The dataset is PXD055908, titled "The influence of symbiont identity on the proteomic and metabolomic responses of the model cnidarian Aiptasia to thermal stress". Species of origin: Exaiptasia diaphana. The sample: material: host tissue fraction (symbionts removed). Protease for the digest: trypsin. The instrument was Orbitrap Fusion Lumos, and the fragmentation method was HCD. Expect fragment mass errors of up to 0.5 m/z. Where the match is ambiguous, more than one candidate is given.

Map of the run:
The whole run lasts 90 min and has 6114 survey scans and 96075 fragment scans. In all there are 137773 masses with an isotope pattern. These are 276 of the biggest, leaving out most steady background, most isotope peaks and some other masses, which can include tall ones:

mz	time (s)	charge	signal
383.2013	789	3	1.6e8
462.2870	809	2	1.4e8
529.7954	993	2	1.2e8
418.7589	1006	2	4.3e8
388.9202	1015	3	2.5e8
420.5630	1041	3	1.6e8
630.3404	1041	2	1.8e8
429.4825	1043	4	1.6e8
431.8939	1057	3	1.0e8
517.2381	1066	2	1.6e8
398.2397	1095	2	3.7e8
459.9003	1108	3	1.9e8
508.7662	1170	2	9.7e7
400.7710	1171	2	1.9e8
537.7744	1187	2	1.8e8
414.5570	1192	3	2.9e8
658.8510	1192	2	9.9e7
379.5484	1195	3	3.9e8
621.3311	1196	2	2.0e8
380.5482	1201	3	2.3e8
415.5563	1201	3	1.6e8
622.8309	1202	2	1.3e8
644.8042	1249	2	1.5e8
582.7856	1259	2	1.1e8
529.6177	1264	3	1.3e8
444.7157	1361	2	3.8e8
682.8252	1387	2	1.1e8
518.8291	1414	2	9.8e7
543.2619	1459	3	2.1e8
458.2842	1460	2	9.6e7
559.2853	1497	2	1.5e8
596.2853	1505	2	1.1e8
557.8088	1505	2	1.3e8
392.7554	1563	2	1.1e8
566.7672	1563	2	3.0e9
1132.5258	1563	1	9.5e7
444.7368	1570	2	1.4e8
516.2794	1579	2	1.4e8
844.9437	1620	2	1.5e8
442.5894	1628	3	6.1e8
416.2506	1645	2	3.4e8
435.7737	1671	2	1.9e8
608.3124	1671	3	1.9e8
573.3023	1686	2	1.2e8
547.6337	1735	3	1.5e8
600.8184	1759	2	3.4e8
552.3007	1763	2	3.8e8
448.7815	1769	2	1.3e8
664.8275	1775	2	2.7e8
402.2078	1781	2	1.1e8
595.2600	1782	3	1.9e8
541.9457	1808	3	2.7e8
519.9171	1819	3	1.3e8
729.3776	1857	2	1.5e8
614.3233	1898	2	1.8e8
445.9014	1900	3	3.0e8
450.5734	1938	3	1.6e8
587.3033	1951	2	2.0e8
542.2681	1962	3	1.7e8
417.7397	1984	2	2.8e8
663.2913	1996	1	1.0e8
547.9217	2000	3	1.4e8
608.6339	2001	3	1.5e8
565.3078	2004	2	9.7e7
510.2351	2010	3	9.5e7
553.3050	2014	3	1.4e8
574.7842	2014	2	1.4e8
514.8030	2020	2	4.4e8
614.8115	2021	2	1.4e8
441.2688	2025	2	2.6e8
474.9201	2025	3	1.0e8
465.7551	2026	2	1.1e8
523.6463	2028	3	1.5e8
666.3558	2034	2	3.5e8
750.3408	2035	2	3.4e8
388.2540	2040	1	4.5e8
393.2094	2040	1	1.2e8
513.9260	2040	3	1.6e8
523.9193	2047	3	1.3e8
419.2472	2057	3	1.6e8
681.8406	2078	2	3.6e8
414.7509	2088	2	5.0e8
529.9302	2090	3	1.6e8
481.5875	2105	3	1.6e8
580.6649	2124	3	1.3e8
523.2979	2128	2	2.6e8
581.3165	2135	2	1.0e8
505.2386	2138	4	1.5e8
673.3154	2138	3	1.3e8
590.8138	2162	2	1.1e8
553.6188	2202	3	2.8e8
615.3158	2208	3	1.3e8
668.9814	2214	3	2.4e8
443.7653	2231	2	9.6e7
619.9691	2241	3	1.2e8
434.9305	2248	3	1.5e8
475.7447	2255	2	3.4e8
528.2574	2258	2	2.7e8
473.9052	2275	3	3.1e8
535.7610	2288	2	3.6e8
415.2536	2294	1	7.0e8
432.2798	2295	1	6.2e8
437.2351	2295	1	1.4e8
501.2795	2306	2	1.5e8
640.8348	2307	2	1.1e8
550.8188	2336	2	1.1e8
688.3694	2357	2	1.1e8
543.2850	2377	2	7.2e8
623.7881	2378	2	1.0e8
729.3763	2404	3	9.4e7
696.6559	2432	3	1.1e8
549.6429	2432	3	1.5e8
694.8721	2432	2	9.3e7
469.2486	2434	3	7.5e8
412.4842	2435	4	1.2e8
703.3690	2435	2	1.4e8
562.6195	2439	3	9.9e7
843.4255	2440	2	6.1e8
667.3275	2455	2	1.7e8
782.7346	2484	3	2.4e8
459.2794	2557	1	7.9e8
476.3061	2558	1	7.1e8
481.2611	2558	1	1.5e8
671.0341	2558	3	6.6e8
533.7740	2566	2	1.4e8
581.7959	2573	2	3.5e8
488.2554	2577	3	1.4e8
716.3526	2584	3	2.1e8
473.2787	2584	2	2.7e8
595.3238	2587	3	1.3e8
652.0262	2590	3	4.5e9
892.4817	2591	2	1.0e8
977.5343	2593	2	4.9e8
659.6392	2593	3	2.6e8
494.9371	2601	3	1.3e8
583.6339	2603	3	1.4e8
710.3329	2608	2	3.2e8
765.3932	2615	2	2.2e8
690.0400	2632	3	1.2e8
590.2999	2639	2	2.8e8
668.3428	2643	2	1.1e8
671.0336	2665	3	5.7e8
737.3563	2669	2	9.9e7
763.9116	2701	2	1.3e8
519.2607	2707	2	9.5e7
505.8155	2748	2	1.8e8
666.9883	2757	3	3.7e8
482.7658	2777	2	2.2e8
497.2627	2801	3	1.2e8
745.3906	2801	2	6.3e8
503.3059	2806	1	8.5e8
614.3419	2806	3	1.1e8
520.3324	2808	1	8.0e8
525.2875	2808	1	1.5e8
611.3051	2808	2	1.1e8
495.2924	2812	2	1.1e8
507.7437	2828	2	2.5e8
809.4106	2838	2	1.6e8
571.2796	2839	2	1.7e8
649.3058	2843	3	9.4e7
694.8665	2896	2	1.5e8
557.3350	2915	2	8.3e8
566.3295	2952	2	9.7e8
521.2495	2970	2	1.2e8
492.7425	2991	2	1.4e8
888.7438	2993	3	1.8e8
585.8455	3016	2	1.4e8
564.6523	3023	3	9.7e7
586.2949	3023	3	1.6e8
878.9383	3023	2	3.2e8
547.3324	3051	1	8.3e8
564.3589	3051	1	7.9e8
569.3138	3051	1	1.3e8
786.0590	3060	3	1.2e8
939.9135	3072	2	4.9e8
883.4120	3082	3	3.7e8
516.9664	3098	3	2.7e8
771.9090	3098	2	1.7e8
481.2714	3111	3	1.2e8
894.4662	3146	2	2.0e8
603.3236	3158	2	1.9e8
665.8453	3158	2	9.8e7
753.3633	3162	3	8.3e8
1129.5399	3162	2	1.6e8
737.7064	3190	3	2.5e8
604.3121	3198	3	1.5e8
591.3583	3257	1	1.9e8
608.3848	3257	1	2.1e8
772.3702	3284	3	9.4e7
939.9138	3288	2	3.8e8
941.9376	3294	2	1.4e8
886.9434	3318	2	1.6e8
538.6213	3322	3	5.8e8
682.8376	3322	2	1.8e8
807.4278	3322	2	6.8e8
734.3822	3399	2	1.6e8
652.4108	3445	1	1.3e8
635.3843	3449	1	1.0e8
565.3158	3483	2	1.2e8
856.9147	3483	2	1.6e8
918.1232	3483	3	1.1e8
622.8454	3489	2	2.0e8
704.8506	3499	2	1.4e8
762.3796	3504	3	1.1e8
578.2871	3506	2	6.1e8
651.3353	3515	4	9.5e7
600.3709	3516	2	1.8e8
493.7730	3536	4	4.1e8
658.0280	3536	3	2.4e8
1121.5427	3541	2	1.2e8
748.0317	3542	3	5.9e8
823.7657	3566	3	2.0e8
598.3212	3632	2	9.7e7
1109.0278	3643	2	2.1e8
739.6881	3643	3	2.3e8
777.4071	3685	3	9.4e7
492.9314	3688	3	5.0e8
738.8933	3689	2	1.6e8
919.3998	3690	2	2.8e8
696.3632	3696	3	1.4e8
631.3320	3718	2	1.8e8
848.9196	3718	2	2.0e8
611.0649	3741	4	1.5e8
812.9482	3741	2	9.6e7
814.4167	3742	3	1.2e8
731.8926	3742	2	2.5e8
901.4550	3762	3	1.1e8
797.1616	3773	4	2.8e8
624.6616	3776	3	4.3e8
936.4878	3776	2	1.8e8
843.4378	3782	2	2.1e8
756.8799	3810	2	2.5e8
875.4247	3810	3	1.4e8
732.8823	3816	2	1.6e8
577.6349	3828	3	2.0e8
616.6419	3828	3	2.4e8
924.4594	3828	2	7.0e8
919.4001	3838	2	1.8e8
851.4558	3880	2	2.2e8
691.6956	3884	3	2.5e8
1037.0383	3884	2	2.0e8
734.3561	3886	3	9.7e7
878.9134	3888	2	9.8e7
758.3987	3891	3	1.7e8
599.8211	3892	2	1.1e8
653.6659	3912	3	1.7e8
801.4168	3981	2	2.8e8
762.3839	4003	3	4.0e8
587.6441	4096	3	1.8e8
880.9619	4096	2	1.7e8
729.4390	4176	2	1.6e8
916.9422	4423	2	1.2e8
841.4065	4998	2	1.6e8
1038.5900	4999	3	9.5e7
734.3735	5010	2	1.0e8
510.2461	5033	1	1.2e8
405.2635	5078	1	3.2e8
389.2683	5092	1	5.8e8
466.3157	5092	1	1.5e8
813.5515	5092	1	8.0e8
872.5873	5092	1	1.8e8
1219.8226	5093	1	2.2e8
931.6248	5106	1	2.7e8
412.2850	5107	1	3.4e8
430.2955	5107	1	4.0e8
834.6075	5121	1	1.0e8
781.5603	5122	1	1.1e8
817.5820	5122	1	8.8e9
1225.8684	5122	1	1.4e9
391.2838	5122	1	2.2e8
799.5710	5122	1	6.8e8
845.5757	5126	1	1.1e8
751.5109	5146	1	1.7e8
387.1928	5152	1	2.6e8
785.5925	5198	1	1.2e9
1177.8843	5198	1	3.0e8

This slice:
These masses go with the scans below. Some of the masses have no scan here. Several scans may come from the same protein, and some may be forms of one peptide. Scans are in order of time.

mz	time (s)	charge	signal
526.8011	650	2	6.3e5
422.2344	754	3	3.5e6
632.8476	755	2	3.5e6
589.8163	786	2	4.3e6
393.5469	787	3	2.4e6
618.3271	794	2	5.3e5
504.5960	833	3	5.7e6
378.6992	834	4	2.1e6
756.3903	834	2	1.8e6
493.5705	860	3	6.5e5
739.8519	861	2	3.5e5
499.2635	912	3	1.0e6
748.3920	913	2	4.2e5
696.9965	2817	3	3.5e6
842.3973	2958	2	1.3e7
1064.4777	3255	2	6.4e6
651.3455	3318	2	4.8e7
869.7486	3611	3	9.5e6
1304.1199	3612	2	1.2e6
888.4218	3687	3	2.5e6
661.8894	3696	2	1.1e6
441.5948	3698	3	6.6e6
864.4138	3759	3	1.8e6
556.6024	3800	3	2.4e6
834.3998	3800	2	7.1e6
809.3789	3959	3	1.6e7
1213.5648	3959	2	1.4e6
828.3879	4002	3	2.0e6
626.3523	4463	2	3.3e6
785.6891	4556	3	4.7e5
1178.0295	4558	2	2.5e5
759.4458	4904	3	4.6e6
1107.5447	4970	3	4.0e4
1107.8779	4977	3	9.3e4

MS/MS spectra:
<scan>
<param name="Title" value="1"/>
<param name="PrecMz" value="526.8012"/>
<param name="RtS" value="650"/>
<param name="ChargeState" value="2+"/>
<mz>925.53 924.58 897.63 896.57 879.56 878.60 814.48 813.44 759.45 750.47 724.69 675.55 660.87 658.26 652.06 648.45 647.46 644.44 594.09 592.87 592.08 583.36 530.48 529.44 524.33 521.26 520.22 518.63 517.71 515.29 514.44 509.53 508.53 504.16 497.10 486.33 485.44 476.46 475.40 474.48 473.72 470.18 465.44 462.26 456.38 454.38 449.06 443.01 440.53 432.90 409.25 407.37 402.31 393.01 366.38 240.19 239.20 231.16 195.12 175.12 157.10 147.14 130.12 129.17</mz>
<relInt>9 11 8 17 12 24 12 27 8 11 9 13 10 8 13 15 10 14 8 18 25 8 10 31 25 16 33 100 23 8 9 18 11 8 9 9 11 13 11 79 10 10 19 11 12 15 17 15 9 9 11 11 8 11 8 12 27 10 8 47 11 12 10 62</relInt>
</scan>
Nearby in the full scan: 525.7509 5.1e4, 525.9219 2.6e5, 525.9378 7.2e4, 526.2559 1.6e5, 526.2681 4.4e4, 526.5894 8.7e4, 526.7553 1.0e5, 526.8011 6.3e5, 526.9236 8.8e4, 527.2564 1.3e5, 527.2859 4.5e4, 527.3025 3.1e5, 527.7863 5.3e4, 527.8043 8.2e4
Explained peaks: 129.17 a1 | 175.12 y1 | 409.25 b3 | 449.06 y7^2 | 524.33 b4 | 529.44 y4 | 530.48 y4 isotope | 644.44 y5 | 750.47 b6 | 759.45 y6 | 878.60 b7 | 896.57 y7 | 897.63 y7 isotope
Potential peptides: {"RHDDLIKR": "85%"}
Protein: Spectrin alpha chain (A0A913XIN2)

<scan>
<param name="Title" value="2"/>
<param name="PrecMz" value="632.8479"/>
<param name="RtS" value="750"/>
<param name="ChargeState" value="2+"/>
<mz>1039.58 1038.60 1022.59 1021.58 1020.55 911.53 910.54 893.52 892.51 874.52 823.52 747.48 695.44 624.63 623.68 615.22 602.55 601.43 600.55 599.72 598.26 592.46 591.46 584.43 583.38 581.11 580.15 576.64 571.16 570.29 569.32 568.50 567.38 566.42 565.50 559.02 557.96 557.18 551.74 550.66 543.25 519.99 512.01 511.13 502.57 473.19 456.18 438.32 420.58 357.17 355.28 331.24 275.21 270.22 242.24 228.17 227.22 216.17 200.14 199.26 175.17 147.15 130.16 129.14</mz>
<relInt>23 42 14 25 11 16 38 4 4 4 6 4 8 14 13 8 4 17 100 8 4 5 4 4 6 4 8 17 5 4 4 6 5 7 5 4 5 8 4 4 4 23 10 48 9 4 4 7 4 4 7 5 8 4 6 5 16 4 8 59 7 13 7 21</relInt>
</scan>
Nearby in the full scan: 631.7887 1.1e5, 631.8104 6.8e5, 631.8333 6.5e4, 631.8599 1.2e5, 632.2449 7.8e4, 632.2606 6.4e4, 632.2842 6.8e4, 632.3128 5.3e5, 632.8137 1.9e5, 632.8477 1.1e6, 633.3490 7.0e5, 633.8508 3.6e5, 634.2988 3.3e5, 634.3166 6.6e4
Explained peaks: 129.14 y1-H2O | 147.15 y1 | 199.26 a2 | 227.22 b2 | 275.21 y2 | 355.28 b3 | 438.32 y3 | 519.99 y8^2 | 566.42 y4 | 576.64 y9^2 | 623.68 precursor-H2O^2 | 695.44 y5 | 823.52 y6 | 892.51 y7-H2O | 910.54 y7 | 911.53 y7 isotope | 1020.55 y8-H2O | 1021.58 y8-NH3 | 1022.59 y8-NH3 isotope | 1038.60 y8 | 1039.58 y8 isotope
Potential peptides: {"LIQSQEQYKK": "99%"}
Protein: Spectrin alpha chain (A0A913XIN2)

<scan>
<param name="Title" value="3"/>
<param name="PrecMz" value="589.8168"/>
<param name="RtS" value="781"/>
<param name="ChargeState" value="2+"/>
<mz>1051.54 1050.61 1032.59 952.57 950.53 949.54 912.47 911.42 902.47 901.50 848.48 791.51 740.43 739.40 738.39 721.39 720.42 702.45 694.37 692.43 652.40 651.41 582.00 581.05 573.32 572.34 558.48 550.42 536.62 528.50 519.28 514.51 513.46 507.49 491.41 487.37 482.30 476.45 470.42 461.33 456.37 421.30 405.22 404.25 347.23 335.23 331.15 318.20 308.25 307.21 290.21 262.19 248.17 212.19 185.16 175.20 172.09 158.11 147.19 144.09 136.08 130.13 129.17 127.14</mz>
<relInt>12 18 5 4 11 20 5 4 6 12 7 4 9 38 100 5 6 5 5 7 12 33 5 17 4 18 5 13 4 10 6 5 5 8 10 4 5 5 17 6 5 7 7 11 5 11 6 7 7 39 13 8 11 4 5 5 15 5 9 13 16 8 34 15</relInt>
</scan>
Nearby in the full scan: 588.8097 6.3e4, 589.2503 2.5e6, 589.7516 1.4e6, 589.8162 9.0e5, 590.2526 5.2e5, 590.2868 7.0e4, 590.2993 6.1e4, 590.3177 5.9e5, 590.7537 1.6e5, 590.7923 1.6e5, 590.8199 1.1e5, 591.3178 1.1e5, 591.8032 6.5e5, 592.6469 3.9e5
Explained peaks: 129.17 y1-H2O | 147.19 y1 | 212.19 b2-H2O | 331.15 b3 | 347.23 y3 | 476.45 y4 | 487.37 b5 | 581.05 precursor-H2O^2 | 692.43 y6 | 791.51 y7 | 848.48 y8 | 901.50 b9-H2O | 949.54 y9 | 950.53 y9 isotope | 1050.61 y10 | 1051.54 y10 isotope
Potential peptides: {"KTTGVSEESLK": "99%"}
Protein: Spectrin alpha chain (A0A913XIN2)

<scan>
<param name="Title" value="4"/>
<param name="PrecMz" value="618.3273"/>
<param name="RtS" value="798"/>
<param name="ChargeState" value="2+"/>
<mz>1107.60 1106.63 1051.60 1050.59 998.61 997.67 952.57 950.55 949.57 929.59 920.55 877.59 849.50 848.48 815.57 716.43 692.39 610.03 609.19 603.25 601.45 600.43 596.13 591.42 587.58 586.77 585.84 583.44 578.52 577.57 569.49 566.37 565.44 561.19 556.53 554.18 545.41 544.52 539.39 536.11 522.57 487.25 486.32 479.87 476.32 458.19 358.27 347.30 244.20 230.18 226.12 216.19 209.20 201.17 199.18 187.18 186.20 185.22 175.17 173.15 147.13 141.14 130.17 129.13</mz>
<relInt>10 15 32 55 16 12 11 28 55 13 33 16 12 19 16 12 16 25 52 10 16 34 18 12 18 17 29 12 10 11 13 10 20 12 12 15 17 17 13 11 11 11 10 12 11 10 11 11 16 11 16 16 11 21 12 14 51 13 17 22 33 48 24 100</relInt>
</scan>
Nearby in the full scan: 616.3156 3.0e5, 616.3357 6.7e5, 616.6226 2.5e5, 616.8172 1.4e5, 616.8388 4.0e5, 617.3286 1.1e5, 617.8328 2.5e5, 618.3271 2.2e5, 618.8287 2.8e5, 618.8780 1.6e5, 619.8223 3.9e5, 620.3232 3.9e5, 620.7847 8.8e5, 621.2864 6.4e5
Against scan 3, the neutral mass is about 57.02 Da heavier. Recurring here: that scan's y1, y3, y4, y6, y8, y9 and y10.
Explained peaks: 129.13 y1-H2O | 147.13 y1 | 186.20 b1 | 347.30 y3 | 476.32 y4 | 609.19 precursor-H2O^2 | 692.39 y6 | 848.48 y8 | 849.50 y8 isotope | 949.57 y9 | 950.55 y9 isotope | 1050.59 y10 | 1051.60 y10 isotope
Potential peptides: {"(+57.02)-KTTGVSEESLK": "55%", "K(+57.02)TTGVSEESLK": "10%"}
Same sequence; the site is what is uncertain.
Protein: Spectrin alpha chain (A0A913XIN2), if the peptide is right

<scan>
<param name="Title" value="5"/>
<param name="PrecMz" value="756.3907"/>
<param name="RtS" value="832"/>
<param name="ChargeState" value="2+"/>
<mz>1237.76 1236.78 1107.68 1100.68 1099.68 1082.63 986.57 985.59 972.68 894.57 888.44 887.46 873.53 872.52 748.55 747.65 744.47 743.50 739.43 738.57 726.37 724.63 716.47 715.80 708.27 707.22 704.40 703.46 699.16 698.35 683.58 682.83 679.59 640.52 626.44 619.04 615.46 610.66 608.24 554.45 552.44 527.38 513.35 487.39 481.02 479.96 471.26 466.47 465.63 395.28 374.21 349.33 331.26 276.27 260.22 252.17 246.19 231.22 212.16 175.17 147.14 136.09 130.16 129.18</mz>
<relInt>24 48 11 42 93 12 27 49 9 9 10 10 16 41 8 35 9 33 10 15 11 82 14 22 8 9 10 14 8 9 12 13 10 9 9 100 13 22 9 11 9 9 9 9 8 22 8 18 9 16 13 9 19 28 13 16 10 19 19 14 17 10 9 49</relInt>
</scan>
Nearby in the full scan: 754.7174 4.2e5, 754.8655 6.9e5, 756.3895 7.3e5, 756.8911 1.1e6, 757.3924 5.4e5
Explained peaks: 175.17 y1 | 246.19 y2 | 276.27 b2 | 374.21 y3 | 395.28 b3-H2O | 487.39 y4 | 527.38 b4 | 615.46 y5 | 619.04 y10^2 | 640.52 b5 | 743.50 y6 | 744.47 y6 isotope | 747.65 precursor-H2O^2 | 872.52 y7 | 873.53 y7 isotope | 985.59 y8 | 986.57 y8 isotope | 1082.63 y9-NH3 | 1099.68 y9 | 1100.68 y9 isotope | 1236.78 y10 | 1237.76 y10 isotope
Potential peptides: {"M(+15.99)KHNLEQQIQAR": "99%"}
Protein: Spectrin alpha chain (A0A913XIN2)

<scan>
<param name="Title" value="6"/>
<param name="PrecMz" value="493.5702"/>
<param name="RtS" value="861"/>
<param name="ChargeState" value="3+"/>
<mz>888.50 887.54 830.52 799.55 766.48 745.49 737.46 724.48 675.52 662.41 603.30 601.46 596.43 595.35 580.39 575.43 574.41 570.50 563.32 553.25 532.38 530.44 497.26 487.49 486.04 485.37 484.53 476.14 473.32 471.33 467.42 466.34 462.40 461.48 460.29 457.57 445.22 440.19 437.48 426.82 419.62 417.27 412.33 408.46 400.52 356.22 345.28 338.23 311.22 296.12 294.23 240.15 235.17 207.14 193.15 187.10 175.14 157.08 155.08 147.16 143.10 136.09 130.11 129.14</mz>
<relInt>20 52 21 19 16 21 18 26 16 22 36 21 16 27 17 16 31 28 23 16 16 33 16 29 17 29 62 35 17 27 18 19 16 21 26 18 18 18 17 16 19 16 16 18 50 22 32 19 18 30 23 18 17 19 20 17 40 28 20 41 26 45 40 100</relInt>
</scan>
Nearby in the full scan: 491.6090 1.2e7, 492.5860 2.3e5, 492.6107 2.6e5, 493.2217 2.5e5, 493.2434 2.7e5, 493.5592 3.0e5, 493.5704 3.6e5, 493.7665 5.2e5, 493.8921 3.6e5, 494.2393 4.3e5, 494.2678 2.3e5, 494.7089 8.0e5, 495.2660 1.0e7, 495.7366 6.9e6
Explained peaks: 136.09 immonium Y | 175.14 y1 | 311.22 b3-H2O | 345.28 y3 | 460.29 y4 | 574.41 y5 | 595.35 b5-H2O | 675.52 y11^2 | 737.46 y6
Potential peptides: {"EAQRQEYNDGLR": "99%"}
Protein: Spectrin alpha chain (A0A913XIN2)

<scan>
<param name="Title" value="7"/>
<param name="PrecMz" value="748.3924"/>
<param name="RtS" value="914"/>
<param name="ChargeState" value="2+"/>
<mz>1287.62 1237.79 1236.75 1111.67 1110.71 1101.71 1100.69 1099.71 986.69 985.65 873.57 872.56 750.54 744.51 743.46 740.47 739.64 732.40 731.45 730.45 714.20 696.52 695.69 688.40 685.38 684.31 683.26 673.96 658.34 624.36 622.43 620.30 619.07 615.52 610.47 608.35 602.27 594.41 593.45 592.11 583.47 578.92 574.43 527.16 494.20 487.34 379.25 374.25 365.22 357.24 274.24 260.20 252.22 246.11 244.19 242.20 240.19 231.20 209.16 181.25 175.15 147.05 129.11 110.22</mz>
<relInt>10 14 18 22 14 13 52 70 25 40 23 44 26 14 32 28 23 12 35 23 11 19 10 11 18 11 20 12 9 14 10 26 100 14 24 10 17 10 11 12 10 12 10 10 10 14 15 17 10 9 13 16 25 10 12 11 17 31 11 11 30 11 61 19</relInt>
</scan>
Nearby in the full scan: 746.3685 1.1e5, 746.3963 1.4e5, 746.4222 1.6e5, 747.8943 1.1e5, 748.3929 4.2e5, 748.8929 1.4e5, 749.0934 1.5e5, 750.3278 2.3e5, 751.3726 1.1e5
Compared with scan 5, the neutral mass is about 16.00 Da lighter. The peaks in common include scan 5's y4, y5, y6, y7, y8, y9, y10 and y10^2. Moved by the same mass: that scan's b2 to 260.20, b5 to 624.36.
Explained peaks: 110.22 immonium H | 175.15 y1 | 242.20 b2-H2O | 246.11 y2 | 260.20 b2 | 357.24 y3-NH3 | 374.25 y3 | 379.25 b3-H2O | 487.34 y4 | 615.52 y5 | 619.07 y10^2 | 624.36 b5 | 683.26 y11^2 | 739.64 precursor-H2O^2 | 743.46 y6 | 744.51 y6 isotope | 872.56 y7 | 873.57 y7 isotope | 985.65 y8 | 986.69 y8 isotope | 1099.71 y9 | 1100.69 y9 isotope | 1236.75 y10 | 1237.79 y10 isotope
Potential peptides: {"MKHNLEQQIQAR": "99%"}
Protein: Spectrin alpha chain (A0A913XIN2)

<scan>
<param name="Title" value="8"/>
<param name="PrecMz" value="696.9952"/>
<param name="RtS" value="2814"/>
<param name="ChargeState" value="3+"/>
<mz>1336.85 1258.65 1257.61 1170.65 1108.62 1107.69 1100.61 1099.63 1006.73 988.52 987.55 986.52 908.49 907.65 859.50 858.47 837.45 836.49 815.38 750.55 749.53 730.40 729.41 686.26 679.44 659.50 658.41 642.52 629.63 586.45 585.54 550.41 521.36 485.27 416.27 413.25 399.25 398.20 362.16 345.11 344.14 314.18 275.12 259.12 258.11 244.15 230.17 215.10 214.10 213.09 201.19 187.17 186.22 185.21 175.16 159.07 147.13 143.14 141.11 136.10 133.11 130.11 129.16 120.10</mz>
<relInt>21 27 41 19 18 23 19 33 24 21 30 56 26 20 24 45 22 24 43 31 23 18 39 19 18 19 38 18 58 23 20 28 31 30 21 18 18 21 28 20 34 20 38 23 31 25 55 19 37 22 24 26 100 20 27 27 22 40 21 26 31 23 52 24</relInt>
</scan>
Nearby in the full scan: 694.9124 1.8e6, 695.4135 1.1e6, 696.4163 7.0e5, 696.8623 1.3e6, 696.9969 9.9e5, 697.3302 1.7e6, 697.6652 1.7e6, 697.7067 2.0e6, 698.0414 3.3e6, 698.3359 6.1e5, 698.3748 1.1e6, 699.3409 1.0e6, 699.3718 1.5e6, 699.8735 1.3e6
Explained peaks: 120.10 immonium F | 133.11 a1 | 175.16 y1 | 258.11 b2-NH3 | 275.12 b2 | 344.14 b3-H2O | 362.16 b3 | 521.36 y4 | 550.41 y9^2 | 629.63 y11^2 | 658.41 y5 | 659.50 y5 isotope | 686.26 y12^2 | 729.41 y6 | 730.40 y6 isotope | 750.55 y13^2 | 815.38 y14^2 or b7-NH3 | 858.47 y7 | 859.50 y7 isotope | 986.52 y8 | 987.55 y8 isotope | 1099.63 y9 | 1100.61 y9 isotope | 1170.65 y10 | 1257.61 y11 | 1258.65 y11 isotope
Potential peptides: {"C(+57.02)NSVEEISALQEAHAQFR": "99%"}
Protein: Spectrin alpha chain (A0A913XIN2)

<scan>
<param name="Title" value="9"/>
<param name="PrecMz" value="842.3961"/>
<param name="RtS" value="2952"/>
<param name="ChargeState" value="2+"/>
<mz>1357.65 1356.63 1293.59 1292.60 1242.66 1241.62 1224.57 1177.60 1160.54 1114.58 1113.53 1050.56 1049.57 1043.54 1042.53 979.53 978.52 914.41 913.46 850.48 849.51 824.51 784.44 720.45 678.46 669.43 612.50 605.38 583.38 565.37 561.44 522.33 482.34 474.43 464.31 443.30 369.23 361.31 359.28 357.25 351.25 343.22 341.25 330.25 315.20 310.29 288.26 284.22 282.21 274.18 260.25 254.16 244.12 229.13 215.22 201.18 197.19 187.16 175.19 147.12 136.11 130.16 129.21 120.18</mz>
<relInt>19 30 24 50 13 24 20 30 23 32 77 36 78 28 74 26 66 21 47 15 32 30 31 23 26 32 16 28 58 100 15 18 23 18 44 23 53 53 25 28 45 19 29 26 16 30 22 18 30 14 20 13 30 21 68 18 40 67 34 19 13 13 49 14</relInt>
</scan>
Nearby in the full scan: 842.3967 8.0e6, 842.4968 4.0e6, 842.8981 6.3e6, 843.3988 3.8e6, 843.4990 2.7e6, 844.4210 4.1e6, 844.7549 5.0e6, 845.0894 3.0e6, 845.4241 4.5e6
Explained peaks: 136.11 immonium Y | 175.19 y1 | 187.16 a2 | 197.19 b2-H2O | 215.22 b2 | 288.26 y2 | 310.29 b3-H2O | 341.25 y3-H2O | 359.28 y3 | 443.30 b4 | 522.33 y4 | 612.50 y10-H2O^2 | 669.43 y5 | 784.44 y6 | 913.46 y7 | 914.41 y7 isotope | 1042.53 y8 | 1043.54 y8 isotope | 1113.53 y9 | 1114.58 y9 isotope | 1224.57 y10-NH3 | 1241.62 y10 | 1242.66 y10 isotope | 1356.63 y11 | 1357.65 y11 isotope
Potential peptides: {"LTLDQAEEDM(+15.99)YALR": "99%"}
Protein: Spectrin alpha chain (A0A913XIN2)

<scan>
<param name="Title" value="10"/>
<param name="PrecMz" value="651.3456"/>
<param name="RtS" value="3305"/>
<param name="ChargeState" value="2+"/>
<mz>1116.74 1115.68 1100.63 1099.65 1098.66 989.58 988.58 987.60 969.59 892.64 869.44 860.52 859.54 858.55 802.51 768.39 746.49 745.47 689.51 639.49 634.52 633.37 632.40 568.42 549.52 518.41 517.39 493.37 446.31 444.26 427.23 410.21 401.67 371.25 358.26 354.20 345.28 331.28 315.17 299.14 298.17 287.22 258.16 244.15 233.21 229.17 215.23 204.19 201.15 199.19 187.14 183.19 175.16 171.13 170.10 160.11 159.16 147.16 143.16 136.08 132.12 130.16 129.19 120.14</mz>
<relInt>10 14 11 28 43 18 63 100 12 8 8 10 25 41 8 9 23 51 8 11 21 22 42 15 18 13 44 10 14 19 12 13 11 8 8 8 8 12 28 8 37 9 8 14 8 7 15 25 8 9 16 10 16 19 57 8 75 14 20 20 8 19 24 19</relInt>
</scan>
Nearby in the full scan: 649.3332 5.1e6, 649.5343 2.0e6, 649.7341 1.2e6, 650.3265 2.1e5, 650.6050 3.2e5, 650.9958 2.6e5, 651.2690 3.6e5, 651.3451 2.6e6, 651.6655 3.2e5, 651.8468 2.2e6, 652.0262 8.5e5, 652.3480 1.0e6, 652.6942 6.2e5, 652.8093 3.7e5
Explained peaks: 175.16 y1 | 229.17 y2-NH3 | 287.22 a2 | 298.17 b2-NH3 | 315.17 b2 | 427.23 b3-NH3 | 444.26 b3 | 446.31 y4 | 517.39 y5 | 518.41 y5 isotope | 632.40 y6 | 633.37 y6 isotope | 745.47 y7 | 746.49 y7 isotope | 768.39 b6-NH3 | 858.55 y8 | 859.54 y8 isotope | 969.59 y9-H2O | 987.60 y9 | 988.58 y9 isotope | 1098.66 y10-NH3 | 1099.65 y10-NH3 isotope | 1115.68 y10 | 1116.74 y10 isotope
Potential peptides: {"WQELLDASLAR": "99%"}
Protein: Spectrin alpha chain (A0A913XIN2)

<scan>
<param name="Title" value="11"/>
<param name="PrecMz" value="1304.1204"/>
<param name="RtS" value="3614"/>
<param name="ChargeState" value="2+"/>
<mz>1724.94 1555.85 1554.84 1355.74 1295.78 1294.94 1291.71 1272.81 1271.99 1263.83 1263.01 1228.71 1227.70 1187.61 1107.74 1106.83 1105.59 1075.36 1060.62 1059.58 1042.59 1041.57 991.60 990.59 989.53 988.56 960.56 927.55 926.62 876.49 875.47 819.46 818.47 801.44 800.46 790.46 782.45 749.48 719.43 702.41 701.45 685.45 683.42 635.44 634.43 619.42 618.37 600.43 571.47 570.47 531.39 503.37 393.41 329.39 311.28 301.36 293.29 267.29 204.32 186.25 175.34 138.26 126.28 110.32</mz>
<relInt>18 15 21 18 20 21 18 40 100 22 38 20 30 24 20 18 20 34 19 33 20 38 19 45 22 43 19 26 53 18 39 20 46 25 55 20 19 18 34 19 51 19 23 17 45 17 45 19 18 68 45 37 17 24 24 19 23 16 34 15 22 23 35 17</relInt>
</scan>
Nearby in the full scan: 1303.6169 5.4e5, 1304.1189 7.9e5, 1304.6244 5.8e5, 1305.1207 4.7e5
Explained peaks: 110.32 immonium H | 175.34 y1 | 393.41 y3 | 531.39 b4 | 600.43 b5-H2O | 618.37 b5 | 619.42 b5 isotope | 634.43 y5 | 635.44 y5 isotope | 701.45 b6-H2O or y11-H2O^2 | 719.43 b6 | 749.48 y6 | 790.46 a7 | 800.46 b7-H2O | 801.44 b7-H2O isotope | 818.47 b7 | 819.46 b7 isotope | 875.47 b8 | 876.49 b8 isotope | 960.56 a9 | 988.56 b9 | 989.53 b9 isotope | 990.59 y8 | 991.60 y8 isotope | 1041.57 b10-H2O | 1042.59 b10-H2O isotope | 1059.58 b10 | 1060.62 b10 isotope | 1105.59 y9 | 1187.61 b11 | 1291.71 y10 | 1294.94 precursor-H2O^2
Potential peptides: {"YTEHSTVGLAQQWDQLDQLAM(+15.99)R at M+1": "99%"}
Protein: Spectrin alpha chain (A0A913XIN2)

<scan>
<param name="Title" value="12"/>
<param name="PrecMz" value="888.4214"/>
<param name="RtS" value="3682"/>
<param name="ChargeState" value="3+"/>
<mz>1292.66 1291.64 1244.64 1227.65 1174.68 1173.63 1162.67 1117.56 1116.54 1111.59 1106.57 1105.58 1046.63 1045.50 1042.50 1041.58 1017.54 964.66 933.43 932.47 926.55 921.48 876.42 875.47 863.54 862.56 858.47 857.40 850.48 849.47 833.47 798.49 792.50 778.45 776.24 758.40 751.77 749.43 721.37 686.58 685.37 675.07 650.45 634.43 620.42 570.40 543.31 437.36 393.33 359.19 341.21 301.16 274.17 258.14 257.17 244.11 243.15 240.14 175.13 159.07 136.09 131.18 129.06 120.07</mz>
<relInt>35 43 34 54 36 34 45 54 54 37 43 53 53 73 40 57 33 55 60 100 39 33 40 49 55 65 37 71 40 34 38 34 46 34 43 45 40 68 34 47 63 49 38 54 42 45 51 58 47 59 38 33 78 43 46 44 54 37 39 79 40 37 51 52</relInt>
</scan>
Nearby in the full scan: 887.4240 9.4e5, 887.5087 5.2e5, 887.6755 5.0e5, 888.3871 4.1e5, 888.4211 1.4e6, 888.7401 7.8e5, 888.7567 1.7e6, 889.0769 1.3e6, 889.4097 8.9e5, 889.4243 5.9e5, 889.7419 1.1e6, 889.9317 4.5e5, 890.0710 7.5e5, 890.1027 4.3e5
Explained peaks: 136.09 immonium Y | 159.07 immonium W | 175.13 y1 | 393.33 y3 | 634.43 y5 | 749.43 y6 | 758.40 b6-H2O | 862.56 y7 | 875.47 b7 | 932.47 b8 | 933.43 b8 isotope | 1045.50 b9 | 1046.63 b9 isotope | 1105.58 y9 | 1106.57 y9 isotope | 1116.54 b10 | 1244.64 b11 | 1291.64 y10 | 1292.66 y10 isotope
Potential peptides: {"YTEH(+57.02)STVGLAQQWDQLDQLAM(+15.99)R": "35%", "(+57.02)-YTEHSTVGLAQQWDQLDQLAM(+15.99)R": "30%"}
Same sequence; the site is what is uncertain.
Protein: Spectrin alpha chain (A0A913XIN2), if the peptide is right

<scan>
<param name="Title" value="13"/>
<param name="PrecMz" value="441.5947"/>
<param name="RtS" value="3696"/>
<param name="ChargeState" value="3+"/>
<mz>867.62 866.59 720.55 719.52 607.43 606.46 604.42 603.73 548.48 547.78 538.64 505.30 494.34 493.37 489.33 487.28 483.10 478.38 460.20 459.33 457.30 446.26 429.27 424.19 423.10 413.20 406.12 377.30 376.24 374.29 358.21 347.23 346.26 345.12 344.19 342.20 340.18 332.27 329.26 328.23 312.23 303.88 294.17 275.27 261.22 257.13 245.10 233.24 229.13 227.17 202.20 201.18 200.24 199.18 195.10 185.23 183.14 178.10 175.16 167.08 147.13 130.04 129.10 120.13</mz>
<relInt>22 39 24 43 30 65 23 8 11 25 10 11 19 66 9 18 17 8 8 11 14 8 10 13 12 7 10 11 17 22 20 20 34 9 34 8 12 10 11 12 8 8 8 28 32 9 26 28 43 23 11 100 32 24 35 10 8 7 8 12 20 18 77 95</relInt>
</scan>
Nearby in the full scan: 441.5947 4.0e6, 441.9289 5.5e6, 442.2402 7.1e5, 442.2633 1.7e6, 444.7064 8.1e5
Explained peaks: 120.13 immonium F | 129.10 y1-H2O | 147.13 y1 | 201.18 a2 | 229.13 b2 | 275.27 y2 | 303.88 y5^2 | 328.23 y3-H2O | 344.19 b3 | 346.26 y3 | 429.27 a4 | 457.30 b4 | 489.33 b8^2 | 493.37 y4 | 494.34 y4 isotope | 547.78 y9^2 | 604.42 b5 | 606.46 y5 | 607.43 y5 isotope | 719.52 y6 | 720.55 y6 isotope | 866.59 y7 | 867.62 y7 isotope
Potential peptides: {"VEDLFLLFAKK": "99%"}
Protein: Spectrin alpha chain (A0A913XIN2)

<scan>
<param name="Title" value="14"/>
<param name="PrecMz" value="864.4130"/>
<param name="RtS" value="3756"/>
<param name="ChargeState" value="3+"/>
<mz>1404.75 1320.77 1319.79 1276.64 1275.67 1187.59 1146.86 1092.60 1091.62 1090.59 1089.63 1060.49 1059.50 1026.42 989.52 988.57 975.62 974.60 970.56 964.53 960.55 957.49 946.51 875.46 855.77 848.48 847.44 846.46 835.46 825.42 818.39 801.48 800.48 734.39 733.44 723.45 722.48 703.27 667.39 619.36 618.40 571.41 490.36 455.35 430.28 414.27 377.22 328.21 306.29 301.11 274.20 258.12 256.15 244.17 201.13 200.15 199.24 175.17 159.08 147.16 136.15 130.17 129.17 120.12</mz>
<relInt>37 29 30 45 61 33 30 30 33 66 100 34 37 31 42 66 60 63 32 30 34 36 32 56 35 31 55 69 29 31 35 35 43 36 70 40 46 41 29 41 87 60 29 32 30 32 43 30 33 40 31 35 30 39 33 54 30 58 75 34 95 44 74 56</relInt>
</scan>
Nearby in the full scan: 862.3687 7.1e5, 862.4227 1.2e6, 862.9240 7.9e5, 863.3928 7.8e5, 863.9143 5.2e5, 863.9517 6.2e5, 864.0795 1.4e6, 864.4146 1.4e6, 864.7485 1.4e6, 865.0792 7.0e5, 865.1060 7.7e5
Explained peaks: 136.15 immonium Y | 159.08 immonium W | 175.17 y1 | 306.29 y2 | 377.22 y3 | 490.36 y4 | 618.40 b5 | 619.36 y5 | 703.27 y11^2 | 733.44 y19^3 | 734.39 y6 | 818.39 b7 | 875.46 b8 | 970.56 b9-H2O | 988.57 b9 | 989.52 b9 isotope | 1059.50 b10 | 1090.59 y9 | 1091.62 y9 isotope | 1187.59 b11 | 1276.64 y10 | 1404.75 y11
Potential peptides: {"YTEHSTVGLAQQWDQLDQ(+0.98)LAMR": "45%", "YTEHSTVGLAQQWDQLDQLAMR at M+1": "30%", "YTEHSTVGLAQQ(+0.98)WDQLDQLAMR": "10%", "YTEHSTVGLAQQWDQ(+0.98)LDQLAMR": "10%"}
Protein: Spectrin alpha chain (A0A913XIN2)

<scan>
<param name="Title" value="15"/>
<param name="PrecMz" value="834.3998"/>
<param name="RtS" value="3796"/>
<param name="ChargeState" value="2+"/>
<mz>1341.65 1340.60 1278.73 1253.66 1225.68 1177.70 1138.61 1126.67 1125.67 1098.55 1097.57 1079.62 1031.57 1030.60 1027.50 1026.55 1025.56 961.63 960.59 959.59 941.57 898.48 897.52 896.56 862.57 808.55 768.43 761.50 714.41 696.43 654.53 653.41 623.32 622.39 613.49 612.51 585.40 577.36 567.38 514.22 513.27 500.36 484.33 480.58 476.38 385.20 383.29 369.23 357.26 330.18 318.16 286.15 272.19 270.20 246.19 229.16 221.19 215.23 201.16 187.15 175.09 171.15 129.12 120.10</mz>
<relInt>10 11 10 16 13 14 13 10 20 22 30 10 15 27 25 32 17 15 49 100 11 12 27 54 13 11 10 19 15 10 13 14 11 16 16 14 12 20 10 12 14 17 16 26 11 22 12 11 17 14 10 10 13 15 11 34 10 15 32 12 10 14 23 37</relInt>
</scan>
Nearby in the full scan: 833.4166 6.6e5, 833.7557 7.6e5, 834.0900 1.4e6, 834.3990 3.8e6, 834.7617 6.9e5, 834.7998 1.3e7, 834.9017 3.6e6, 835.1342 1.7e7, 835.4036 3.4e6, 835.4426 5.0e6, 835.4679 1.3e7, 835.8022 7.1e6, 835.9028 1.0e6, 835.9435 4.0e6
Against scan 9, this peptide measures about 15.99 Da lighter. The peaks in common include scan 9's b2 and y1. Shifted by that mass: that scan's y5 to 653.41, y6 to 768.43, y8 to 1026.55, y9 to 1097.57, y10 to 1225.68.
Explained peaks: 175.09 y1 | 187.15 a2 | 215.23 b2 | 270.20 y2-H2O | 613.49 y10^2 | 653.41 y5 | 768.43 y6 | 1026.55 y8 | 1027.50 y8 isotope | 1079.62 y9-H2O | 1097.57 y9 | 1098.55 y9 isotope | 1225.68 y10 | 1340.60 y11 | 1341.65 y11 isotope
Potential peptides: {"LTLDQAEEDMYALR": "90%"}
Protein: Spectrin alpha chain (A0A913XIN2)

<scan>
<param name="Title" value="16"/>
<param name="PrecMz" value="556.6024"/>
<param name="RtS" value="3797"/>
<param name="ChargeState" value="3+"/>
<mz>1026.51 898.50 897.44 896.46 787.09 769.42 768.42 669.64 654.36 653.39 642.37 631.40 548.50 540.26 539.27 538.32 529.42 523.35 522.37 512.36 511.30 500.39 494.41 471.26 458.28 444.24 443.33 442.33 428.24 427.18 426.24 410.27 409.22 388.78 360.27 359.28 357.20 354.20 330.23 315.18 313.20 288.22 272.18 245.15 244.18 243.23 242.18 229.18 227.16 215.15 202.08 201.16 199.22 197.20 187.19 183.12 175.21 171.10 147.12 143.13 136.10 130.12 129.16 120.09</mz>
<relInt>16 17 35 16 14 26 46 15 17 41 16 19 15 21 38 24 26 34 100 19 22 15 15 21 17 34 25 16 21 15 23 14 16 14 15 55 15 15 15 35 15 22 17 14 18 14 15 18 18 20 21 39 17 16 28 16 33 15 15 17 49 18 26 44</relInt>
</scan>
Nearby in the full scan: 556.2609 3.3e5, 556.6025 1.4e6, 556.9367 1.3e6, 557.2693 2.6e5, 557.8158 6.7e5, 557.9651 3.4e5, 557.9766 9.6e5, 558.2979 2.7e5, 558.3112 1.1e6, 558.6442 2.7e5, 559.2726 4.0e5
The same neutral mass as scan 15, in a different charge state and at about the same time. Recurring here: that scan's b2, y1, y5, y6 and y8.
Explained peaks: 136.10 immonium Y | 175.21 y1 | 187.19 a2 | 197.20 b2-H2O | 215.15 b2 | 288.22 y2 | 359.28 y3 | 360.27 y3 isotope | 443.33 b4 | 522.37 y4 | 523.35 y4 isotope | 642.37 b6 | 653.39 y5 | 654.36 y5 isotope | 768.42 y6 | 769.42 y6 isotope | 897.44 y7 | 898.50 y7 isotope | 1026.51 y8
Potential peptides: {"LTLDQAEEDMYALR": "99%"}
Protein: Spectrin alpha chain (A0A913XIN2)

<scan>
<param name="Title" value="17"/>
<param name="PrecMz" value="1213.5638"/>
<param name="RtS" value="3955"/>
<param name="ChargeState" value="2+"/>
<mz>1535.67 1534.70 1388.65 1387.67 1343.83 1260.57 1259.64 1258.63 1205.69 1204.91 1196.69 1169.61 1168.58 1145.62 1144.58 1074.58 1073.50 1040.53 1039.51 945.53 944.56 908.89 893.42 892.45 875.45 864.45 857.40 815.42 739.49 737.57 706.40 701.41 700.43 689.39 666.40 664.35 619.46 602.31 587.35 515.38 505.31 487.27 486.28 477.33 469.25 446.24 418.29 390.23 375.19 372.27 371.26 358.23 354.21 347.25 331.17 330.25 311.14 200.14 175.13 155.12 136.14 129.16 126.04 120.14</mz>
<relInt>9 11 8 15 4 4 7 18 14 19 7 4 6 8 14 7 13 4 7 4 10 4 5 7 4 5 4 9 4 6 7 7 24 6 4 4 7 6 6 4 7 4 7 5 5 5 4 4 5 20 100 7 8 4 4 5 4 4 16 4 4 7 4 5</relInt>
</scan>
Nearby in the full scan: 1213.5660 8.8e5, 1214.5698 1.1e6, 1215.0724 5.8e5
Explained peaks: 120.14 immonium F | 175.13 y1 | 200.14 b2 | 330.25 a4 | 354.21 y3-NH3 | 358.23 b4 | 371.26 y3 | 372.27 y3 isotope | 469.25 y4-NH3 | 477.33 a5 | 486.28 y4 | 505.31 b5 | 587.35 y5 | 602.31 b6-NH3 | 619.46 b6 | 689.39 b7-NH3 | 700.43 y6 | 701.41 y6 isotope | 706.40 b7 | 815.42 y7 | 864.45 a8 | 875.45 b8-NH3 | 892.45 b8 | 893.42 b8 isotope | 944.56 y8 | 945.53 y8 isotope | 1039.51 b9 | 1040.53 b9 isotope | 1073.50 y9 | 1074.58 y9 isotope | 1144.58 y10 | 1145.62 y10 isotope | 1168.58 b10 | 1169.61 b10 isotope | 1204.91 precursor-H2O^2 | 1258.63 y11 | 1259.64 y11 isotope | 1387.67 y12 | 1388.65 y12 isotope | 1534.70 y13 | 1535.67 y13 isotope
Potential peptides: {"KASAFNSWFENAEEDLTDPVR": "99%"}
Protein: Spectrin alpha chain (A0A913XIN2)

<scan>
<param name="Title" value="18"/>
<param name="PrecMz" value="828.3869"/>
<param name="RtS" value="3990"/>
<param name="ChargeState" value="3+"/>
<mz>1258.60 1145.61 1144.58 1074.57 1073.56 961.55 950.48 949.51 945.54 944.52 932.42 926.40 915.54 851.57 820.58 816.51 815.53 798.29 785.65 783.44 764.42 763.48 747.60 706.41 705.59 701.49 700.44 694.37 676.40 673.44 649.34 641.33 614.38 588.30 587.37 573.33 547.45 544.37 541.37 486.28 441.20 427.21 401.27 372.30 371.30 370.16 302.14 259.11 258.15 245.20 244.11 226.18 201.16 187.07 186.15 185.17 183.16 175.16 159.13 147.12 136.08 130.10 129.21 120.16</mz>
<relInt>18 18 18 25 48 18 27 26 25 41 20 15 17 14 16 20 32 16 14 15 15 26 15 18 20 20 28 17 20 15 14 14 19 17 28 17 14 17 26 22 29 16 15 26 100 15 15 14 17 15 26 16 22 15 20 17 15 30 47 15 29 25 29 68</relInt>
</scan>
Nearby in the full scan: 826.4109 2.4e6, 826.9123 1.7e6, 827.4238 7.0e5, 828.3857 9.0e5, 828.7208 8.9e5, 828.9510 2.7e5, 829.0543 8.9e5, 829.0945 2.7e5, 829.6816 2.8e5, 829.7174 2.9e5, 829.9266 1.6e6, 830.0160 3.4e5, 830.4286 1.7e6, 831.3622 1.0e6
Explained peaks: 120.16 immonium F | 129.21 b2^2 | 159.13 immonium W | 175.16 y1 | 186.15 b1 | 371.30 y3 | 372.30 y3 isotope | 486.28 y4 | 544.37 b5-H2O | 587.37 y5 | 676.40 b6 | 694.37 y12^2 | 700.44 y6 | 763.48 b7 | 764.42 b7 isotope | 815.53 y7 | 816.51 y7 isotope | 944.52 y8 | 945.54 y8 isotope | 949.51 b8 | 961.55 y16^2 | 1073.56 y9 | 1074.57 y9 isotope | 1144.58 y10 | 1258.60 y11
Potential peptides: {"(+57.02)-KASAFNSWFENAEEDLTDPVR": "45%"}
Protein: Spectrin alpha chain (A0A913XIN2), if the peptide is right

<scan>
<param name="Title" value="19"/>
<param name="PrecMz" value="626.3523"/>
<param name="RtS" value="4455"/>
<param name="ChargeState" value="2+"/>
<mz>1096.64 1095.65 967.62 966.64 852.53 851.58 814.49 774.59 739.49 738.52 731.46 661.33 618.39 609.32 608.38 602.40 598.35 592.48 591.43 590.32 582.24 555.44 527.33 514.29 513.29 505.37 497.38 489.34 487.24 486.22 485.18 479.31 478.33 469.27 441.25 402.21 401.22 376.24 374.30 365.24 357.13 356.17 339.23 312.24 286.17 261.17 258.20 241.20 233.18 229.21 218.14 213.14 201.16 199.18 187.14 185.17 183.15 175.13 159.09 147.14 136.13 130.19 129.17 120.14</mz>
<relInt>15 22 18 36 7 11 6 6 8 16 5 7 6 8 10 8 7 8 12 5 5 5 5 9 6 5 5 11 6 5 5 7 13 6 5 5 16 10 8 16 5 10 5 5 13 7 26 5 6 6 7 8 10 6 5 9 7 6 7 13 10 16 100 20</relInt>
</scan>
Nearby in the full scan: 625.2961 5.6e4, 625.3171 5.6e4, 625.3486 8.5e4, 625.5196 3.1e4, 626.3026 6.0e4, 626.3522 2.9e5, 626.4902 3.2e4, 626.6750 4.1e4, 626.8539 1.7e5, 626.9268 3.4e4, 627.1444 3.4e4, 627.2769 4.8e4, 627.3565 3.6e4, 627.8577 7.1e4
Explained peaks: 120.14 immonium F | 129.17 a1 | 147.14 y1 | 201.16 y2-NH3 | 218.14 y2 | 258.20 a2 | 286.17 b2 | 365.24 y3 | 401.22 b3 | 402.21 b3 isotope | 478.33 y4 | 514.29 b4 | 591.43 y5 | 661.33 b5 | 738.52 y6 | 739.49 y6 isotope | 851.58 y7 | 852.53 y7 isotope | 966.64 y8 | 967.62 y8 isotope | 1095.65 y9 | 1096.64 y9 isotope
Potential peptides: {"(+57.02)-VEDLFLLFAK": "80%"}
Protein: Spectrin alpha chain (A0A913XIN2), if the peptide is right

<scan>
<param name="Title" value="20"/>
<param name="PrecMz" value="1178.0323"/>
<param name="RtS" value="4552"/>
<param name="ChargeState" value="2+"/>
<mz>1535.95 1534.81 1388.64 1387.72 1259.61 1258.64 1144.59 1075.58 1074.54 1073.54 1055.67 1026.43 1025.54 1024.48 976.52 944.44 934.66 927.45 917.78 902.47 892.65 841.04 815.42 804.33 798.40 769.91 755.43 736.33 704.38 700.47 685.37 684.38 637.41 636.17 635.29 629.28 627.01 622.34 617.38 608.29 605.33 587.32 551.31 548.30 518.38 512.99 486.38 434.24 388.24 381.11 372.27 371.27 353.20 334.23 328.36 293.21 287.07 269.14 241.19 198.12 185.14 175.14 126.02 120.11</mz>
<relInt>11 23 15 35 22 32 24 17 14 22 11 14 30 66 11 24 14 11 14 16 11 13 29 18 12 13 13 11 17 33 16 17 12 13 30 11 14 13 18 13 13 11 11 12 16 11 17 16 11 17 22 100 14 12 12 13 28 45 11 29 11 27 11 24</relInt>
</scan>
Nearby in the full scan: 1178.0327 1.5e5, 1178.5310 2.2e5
Compared with scan 17, this peptide measures about 71.06 Da lighter. The peaks in common include scan 17's y6, y7, y8, y9, y10, y11, y12 and y13. Moved by the same mass: that scan's b4 to 287.07 (b3 here), b5 to 434.24 (b4 here), b6 to 548.30 (b5 here), b7 to 635.29 (b6 here).
Explained peaks: 120.11 immonium F | 175.14 y1 | 198.12 b2-H2O | 269.14 b3-H2O | 287.07 b3 | 353.20 y3-H2O | 371.27 y3 | 372.27 y3 isotope | 434.24 b4 | 486.38 y4 | 548.30 b5 | 587.32 y5 | 617.38 b6-H2O | 635.29 b6 | 636.17 b6 isotope | 700.47 y6 | 798.40 y7-NH3 | 804.33 b7-NH3 | 815.42 y7 | 927.45 y8-NH3 | 944.44 y8 | 1073.54 y9 | 1074.54 y9 isotope | 1144.59 y10 | 1258.64 y11 | 1259.61 y11 isotope | 1387.72 y12 | 1388.64 y12 isotope | 1534.81 y13 | 1535.95 y13 isotope
Potential peptides: {"(+57.02)-ASAFNSWFENAEEDLTDPVR": "75%"}
Protein: Spectrin alpha chain (A0A913XIN2), if the peptide is right

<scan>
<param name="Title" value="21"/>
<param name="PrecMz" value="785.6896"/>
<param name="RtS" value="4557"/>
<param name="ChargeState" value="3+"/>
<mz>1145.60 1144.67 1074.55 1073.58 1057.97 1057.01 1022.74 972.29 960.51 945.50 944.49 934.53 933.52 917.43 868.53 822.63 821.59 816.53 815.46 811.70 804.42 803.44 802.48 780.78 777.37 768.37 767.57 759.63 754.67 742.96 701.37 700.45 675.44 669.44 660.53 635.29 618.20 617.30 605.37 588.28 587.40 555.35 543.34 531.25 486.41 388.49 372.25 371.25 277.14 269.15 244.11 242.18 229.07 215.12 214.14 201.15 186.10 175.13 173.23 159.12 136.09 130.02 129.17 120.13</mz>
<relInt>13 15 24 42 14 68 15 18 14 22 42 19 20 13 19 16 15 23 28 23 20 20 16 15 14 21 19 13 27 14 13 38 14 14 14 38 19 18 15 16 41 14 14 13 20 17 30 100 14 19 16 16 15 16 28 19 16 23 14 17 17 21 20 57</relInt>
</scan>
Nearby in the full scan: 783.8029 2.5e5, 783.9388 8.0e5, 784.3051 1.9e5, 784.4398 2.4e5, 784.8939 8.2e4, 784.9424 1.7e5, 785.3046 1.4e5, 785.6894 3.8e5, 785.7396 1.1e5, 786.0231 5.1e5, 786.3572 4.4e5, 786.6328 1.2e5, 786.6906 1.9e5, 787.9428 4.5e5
Explained peaks: 120.13 immonium F | 129.17 b1 | 159.12 immonium W | 175.13 y1 | 269.15 b3-H2O | 371.25 y3 | 372.25 y3 isotope | 486.41 y4 | 531.25 b5-NH3 | 587.40 y5 | 588.28 y5 isotope | 617.30 b6-H2O | 635.29 b6 | 700.45 y6 | 701.37 y6 isotope | 804.42 b7-NH3 | 815.46 y7 | 944.49 y8 | 945.50 y8 isotope | 1073.58 y9 | 1074.55 y9 isotope | 1144.67 y10 | 1145.60 y10 isotope
Potential peptides: {"(+57.02)-ASAFNSWFENAEEDLTDPVR": "40%"}
Protein: Spectrin alpha chain (A0A913XIN2), if the peptide is right

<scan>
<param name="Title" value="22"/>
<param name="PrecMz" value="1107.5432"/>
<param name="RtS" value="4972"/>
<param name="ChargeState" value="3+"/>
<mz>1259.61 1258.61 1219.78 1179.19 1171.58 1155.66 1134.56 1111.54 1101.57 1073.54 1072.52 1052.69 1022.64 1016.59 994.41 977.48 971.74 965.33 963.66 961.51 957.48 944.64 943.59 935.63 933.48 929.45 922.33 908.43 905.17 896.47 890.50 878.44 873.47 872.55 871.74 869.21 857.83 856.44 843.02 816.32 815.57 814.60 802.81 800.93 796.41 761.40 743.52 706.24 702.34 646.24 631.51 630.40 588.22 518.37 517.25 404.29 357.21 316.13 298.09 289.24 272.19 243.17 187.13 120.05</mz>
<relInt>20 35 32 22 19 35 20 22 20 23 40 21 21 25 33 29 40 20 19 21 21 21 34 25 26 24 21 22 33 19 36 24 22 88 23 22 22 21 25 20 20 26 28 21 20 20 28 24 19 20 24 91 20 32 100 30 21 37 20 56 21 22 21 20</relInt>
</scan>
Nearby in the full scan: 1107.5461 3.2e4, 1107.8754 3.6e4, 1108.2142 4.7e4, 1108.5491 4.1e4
Explained peaks: 120.05 immonium F | 187.13 b2 | 272.19 y2-NH3 | 289.24 y2 | 298.09 b3-H2O | 316.13 b3 | 404.29 y3 | 517.25 y4 | 518.37 y4 isotope | 630.40 y5 | 631.51 y5 isotope | 702.34 b7 | 743.52 y6 | 814.60 y7 | 905.17 b18-H2O^2 | 943.59 y8 | 944.64 y8 isotope | 1016.59 b10 | 1072.52 y9 | 1073.54 y9 isotope | 1111.54 b11-H2O | 1219.78 y10 | 1258.61 b12 | 1259.61 b12 isotope
Potential peptides: {"DAEIADSKADLEVIEGLGFQM(+15.99)EEALILDNR": "90%"}
Protein: Spectrin alpha chain (A0A913XIN2)

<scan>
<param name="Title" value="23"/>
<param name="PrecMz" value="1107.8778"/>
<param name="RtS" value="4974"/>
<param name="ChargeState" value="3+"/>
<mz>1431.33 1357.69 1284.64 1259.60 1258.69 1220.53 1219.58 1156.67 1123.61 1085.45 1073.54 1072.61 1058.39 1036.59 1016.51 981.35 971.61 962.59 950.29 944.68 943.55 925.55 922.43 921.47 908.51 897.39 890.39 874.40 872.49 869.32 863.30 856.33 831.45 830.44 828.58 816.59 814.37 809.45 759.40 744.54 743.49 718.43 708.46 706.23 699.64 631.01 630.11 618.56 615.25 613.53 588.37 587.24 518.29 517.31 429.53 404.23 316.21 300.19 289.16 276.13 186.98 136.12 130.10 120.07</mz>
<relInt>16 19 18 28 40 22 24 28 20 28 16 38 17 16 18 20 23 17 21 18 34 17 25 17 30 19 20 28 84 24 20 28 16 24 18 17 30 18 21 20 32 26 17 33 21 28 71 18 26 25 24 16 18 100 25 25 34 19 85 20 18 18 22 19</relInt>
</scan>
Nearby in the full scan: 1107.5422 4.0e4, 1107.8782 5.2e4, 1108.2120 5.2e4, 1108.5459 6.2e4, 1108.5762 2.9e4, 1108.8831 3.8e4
Explained peaks: 120.07 immonium F | 186.98 b2 | 289.16 y2 | 316.21 b3 | 404.23 y3 | 517.31 y4 | 518.29 y4 isotope | 615.25 b6 | 630.11 b12^2 | 743.49 y6 | 744.54 y6 isotope | 814.37 y7 | 830.44 b8 | 831.45 b8 isotope | 925.55 y8-H2O | 943.55 y8 | 944.68 y8 isotope | 1016.51 b10 | 1072.61 y9 | 1073.54 y9 isotope | 1219.58 y10 | 1220.53 y10 isotope | 1258.69 b12 | 1259.60 b12 isotope | 1357.69 b13
Potential peptides: {"DAEIADSKADLEVIEGLGFQM(+15.99)EEALILDNR at M+1": "99%"}
Protein: Spectrin alpha chain (A0A913XIN2)

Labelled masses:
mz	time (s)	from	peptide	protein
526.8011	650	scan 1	RHDDLIKR	Spectrin alpha chain (A0A913XIN2)
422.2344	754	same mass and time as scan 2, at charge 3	LIQSQEQYKK	Spectrin alpha chain (A0A913XIN2)
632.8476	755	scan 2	LIQSQEQYKK	Spectrin alpha chain (A0A913XIN2)
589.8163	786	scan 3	KTTGVSEESLK	Spectrin alpha chain (A0A913XIN2)
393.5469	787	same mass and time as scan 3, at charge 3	KTTGVSEESLK	Spectrin alpha chain (A0A913XIN2)
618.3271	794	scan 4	(+57.02)-KTTGVSEESLK (uncertain)	Spectrin alpha chain (A0A913XIN2), if the peptide is right
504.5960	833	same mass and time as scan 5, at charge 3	M(+15.99)KHNLEQQIQAR	Spectrin alpha chain (A0A913XIN2)
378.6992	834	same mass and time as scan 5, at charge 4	M(+15.99)KHNLEQQIQAR	Spectrin alpha chain (A0A913XIN2)
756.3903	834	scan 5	M(+15.99)KHNLEQQIQAR	Spectrin alpha chain (A0A913XIN2)
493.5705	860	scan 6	EAQRQEYNDGLR	Spectrin alpha chain (A0A913XIN2)
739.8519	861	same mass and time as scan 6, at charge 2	EAQRQEYNDGLR	Spectrin alpha chain (A0A913XIN2)
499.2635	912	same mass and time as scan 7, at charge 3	MKHNLEQQIQAR	Spectrin alpha chain (A0A913XIN2)
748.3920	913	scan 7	MKHNLEQQIQAR	Spectrin alpha chain (A0A913XIN2)
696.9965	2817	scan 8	C(+57.02)NSVEEISALQEAHAQFR	Spectrin alpha chain (A0A913XIN2)
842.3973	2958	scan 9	LTLDQAEEDM(+15.99)YALR	Spectrin alpha chain (A0A913XIN2)
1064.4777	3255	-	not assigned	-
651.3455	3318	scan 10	WQELLDASLAR	Spectrin alpha chain (A0A913XIN2)
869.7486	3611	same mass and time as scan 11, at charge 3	YTEHSTVGLAQQWDQLDQLAM(+15.99)R at M+1	Spectrin alpha chain (A0A913XIN2)
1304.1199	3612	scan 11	YTEHSTVGLAQQWDQLDQLAM(+15.99)R at M+1	Spectrin alpha chain (A0A913XIN2)
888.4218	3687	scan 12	YTEH(+57.02)STVGLAQQWDQLDQLAM(+15.99)R (only a guess)	Spectrin alpha chain (A0A913XIN2), if the peptide is right
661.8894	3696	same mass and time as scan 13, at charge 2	VEDLFLLFAKK	Spectrin alpha chain (A0A913XIN2)
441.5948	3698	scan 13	VEDLFLLFAKK	Spectrin alpha chain (A0A913XIN2)
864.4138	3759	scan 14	YTEHSTVGLAQQWDQLDQ(+0.98)LAMR (modification uncertain)	Spectrin alpha chain (A0A913XIN2)
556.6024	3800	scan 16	LTLDQAEEDMYALR	Spectrin alpha chain (A0A913XIN2)
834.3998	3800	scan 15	LTLDQAEEDMYALR	Spectrin alpha chain (A0A913XIN2)
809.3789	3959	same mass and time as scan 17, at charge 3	KASAFNSWFENAEEDLTDPVR	Spectrin alpha chain (A0A913XIN2)
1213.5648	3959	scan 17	KASAFNSWFENAEEDLTDPVR	Spectrin alpha chain (A0A913XIN2)
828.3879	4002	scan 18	(+57.02)-KASAFNSWFENAEEDLTDPVR (only a guess)	Spectrin alpha chain (A0A913XIN2), if the peptide is right
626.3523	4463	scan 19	(+57.02)-VEDLFLLFAK (uncertain)	Spectrin alpha chain (A0A913XIN2), if the peptide is right
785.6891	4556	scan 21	(+57.02)-ASAFNSWFENAEEDLTDPVR (only a guess)	Spectrin alpha chain (A0A913XIN2), if the peptide is right
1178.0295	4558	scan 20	(+57.02)-ASAFNSWFENAEEDLTDPVR (uncertain)	Spectrin alpha chain (A0A913XIN2), if the peptide is right
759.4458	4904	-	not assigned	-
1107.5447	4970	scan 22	DAEIADSKADLEVIEGLGFQM(+15.99)EEALILDNR	Spectrin alpha chain (A0A913XIN2)
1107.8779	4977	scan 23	DAEIADSKADLEVIEGLGFQM(+15.99)EEALILDNR at M+1	Spectrin alpha chain (A0A913XIN2)

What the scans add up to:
- Scans 1, 2, 3, 5, 6, 7, 8, 9, 10, 11, 13, 14, 15, 16, 17, 22 and 23: 12 peptides of Spectrin alpha chain (A0A913XIN2). These scans cover residues 2003-2021, 2025-2097, 2142-2153 and 2192-2266 of its 2413 residues. Scans 4, 12, 18, 19, 20 and 21 may belong here too.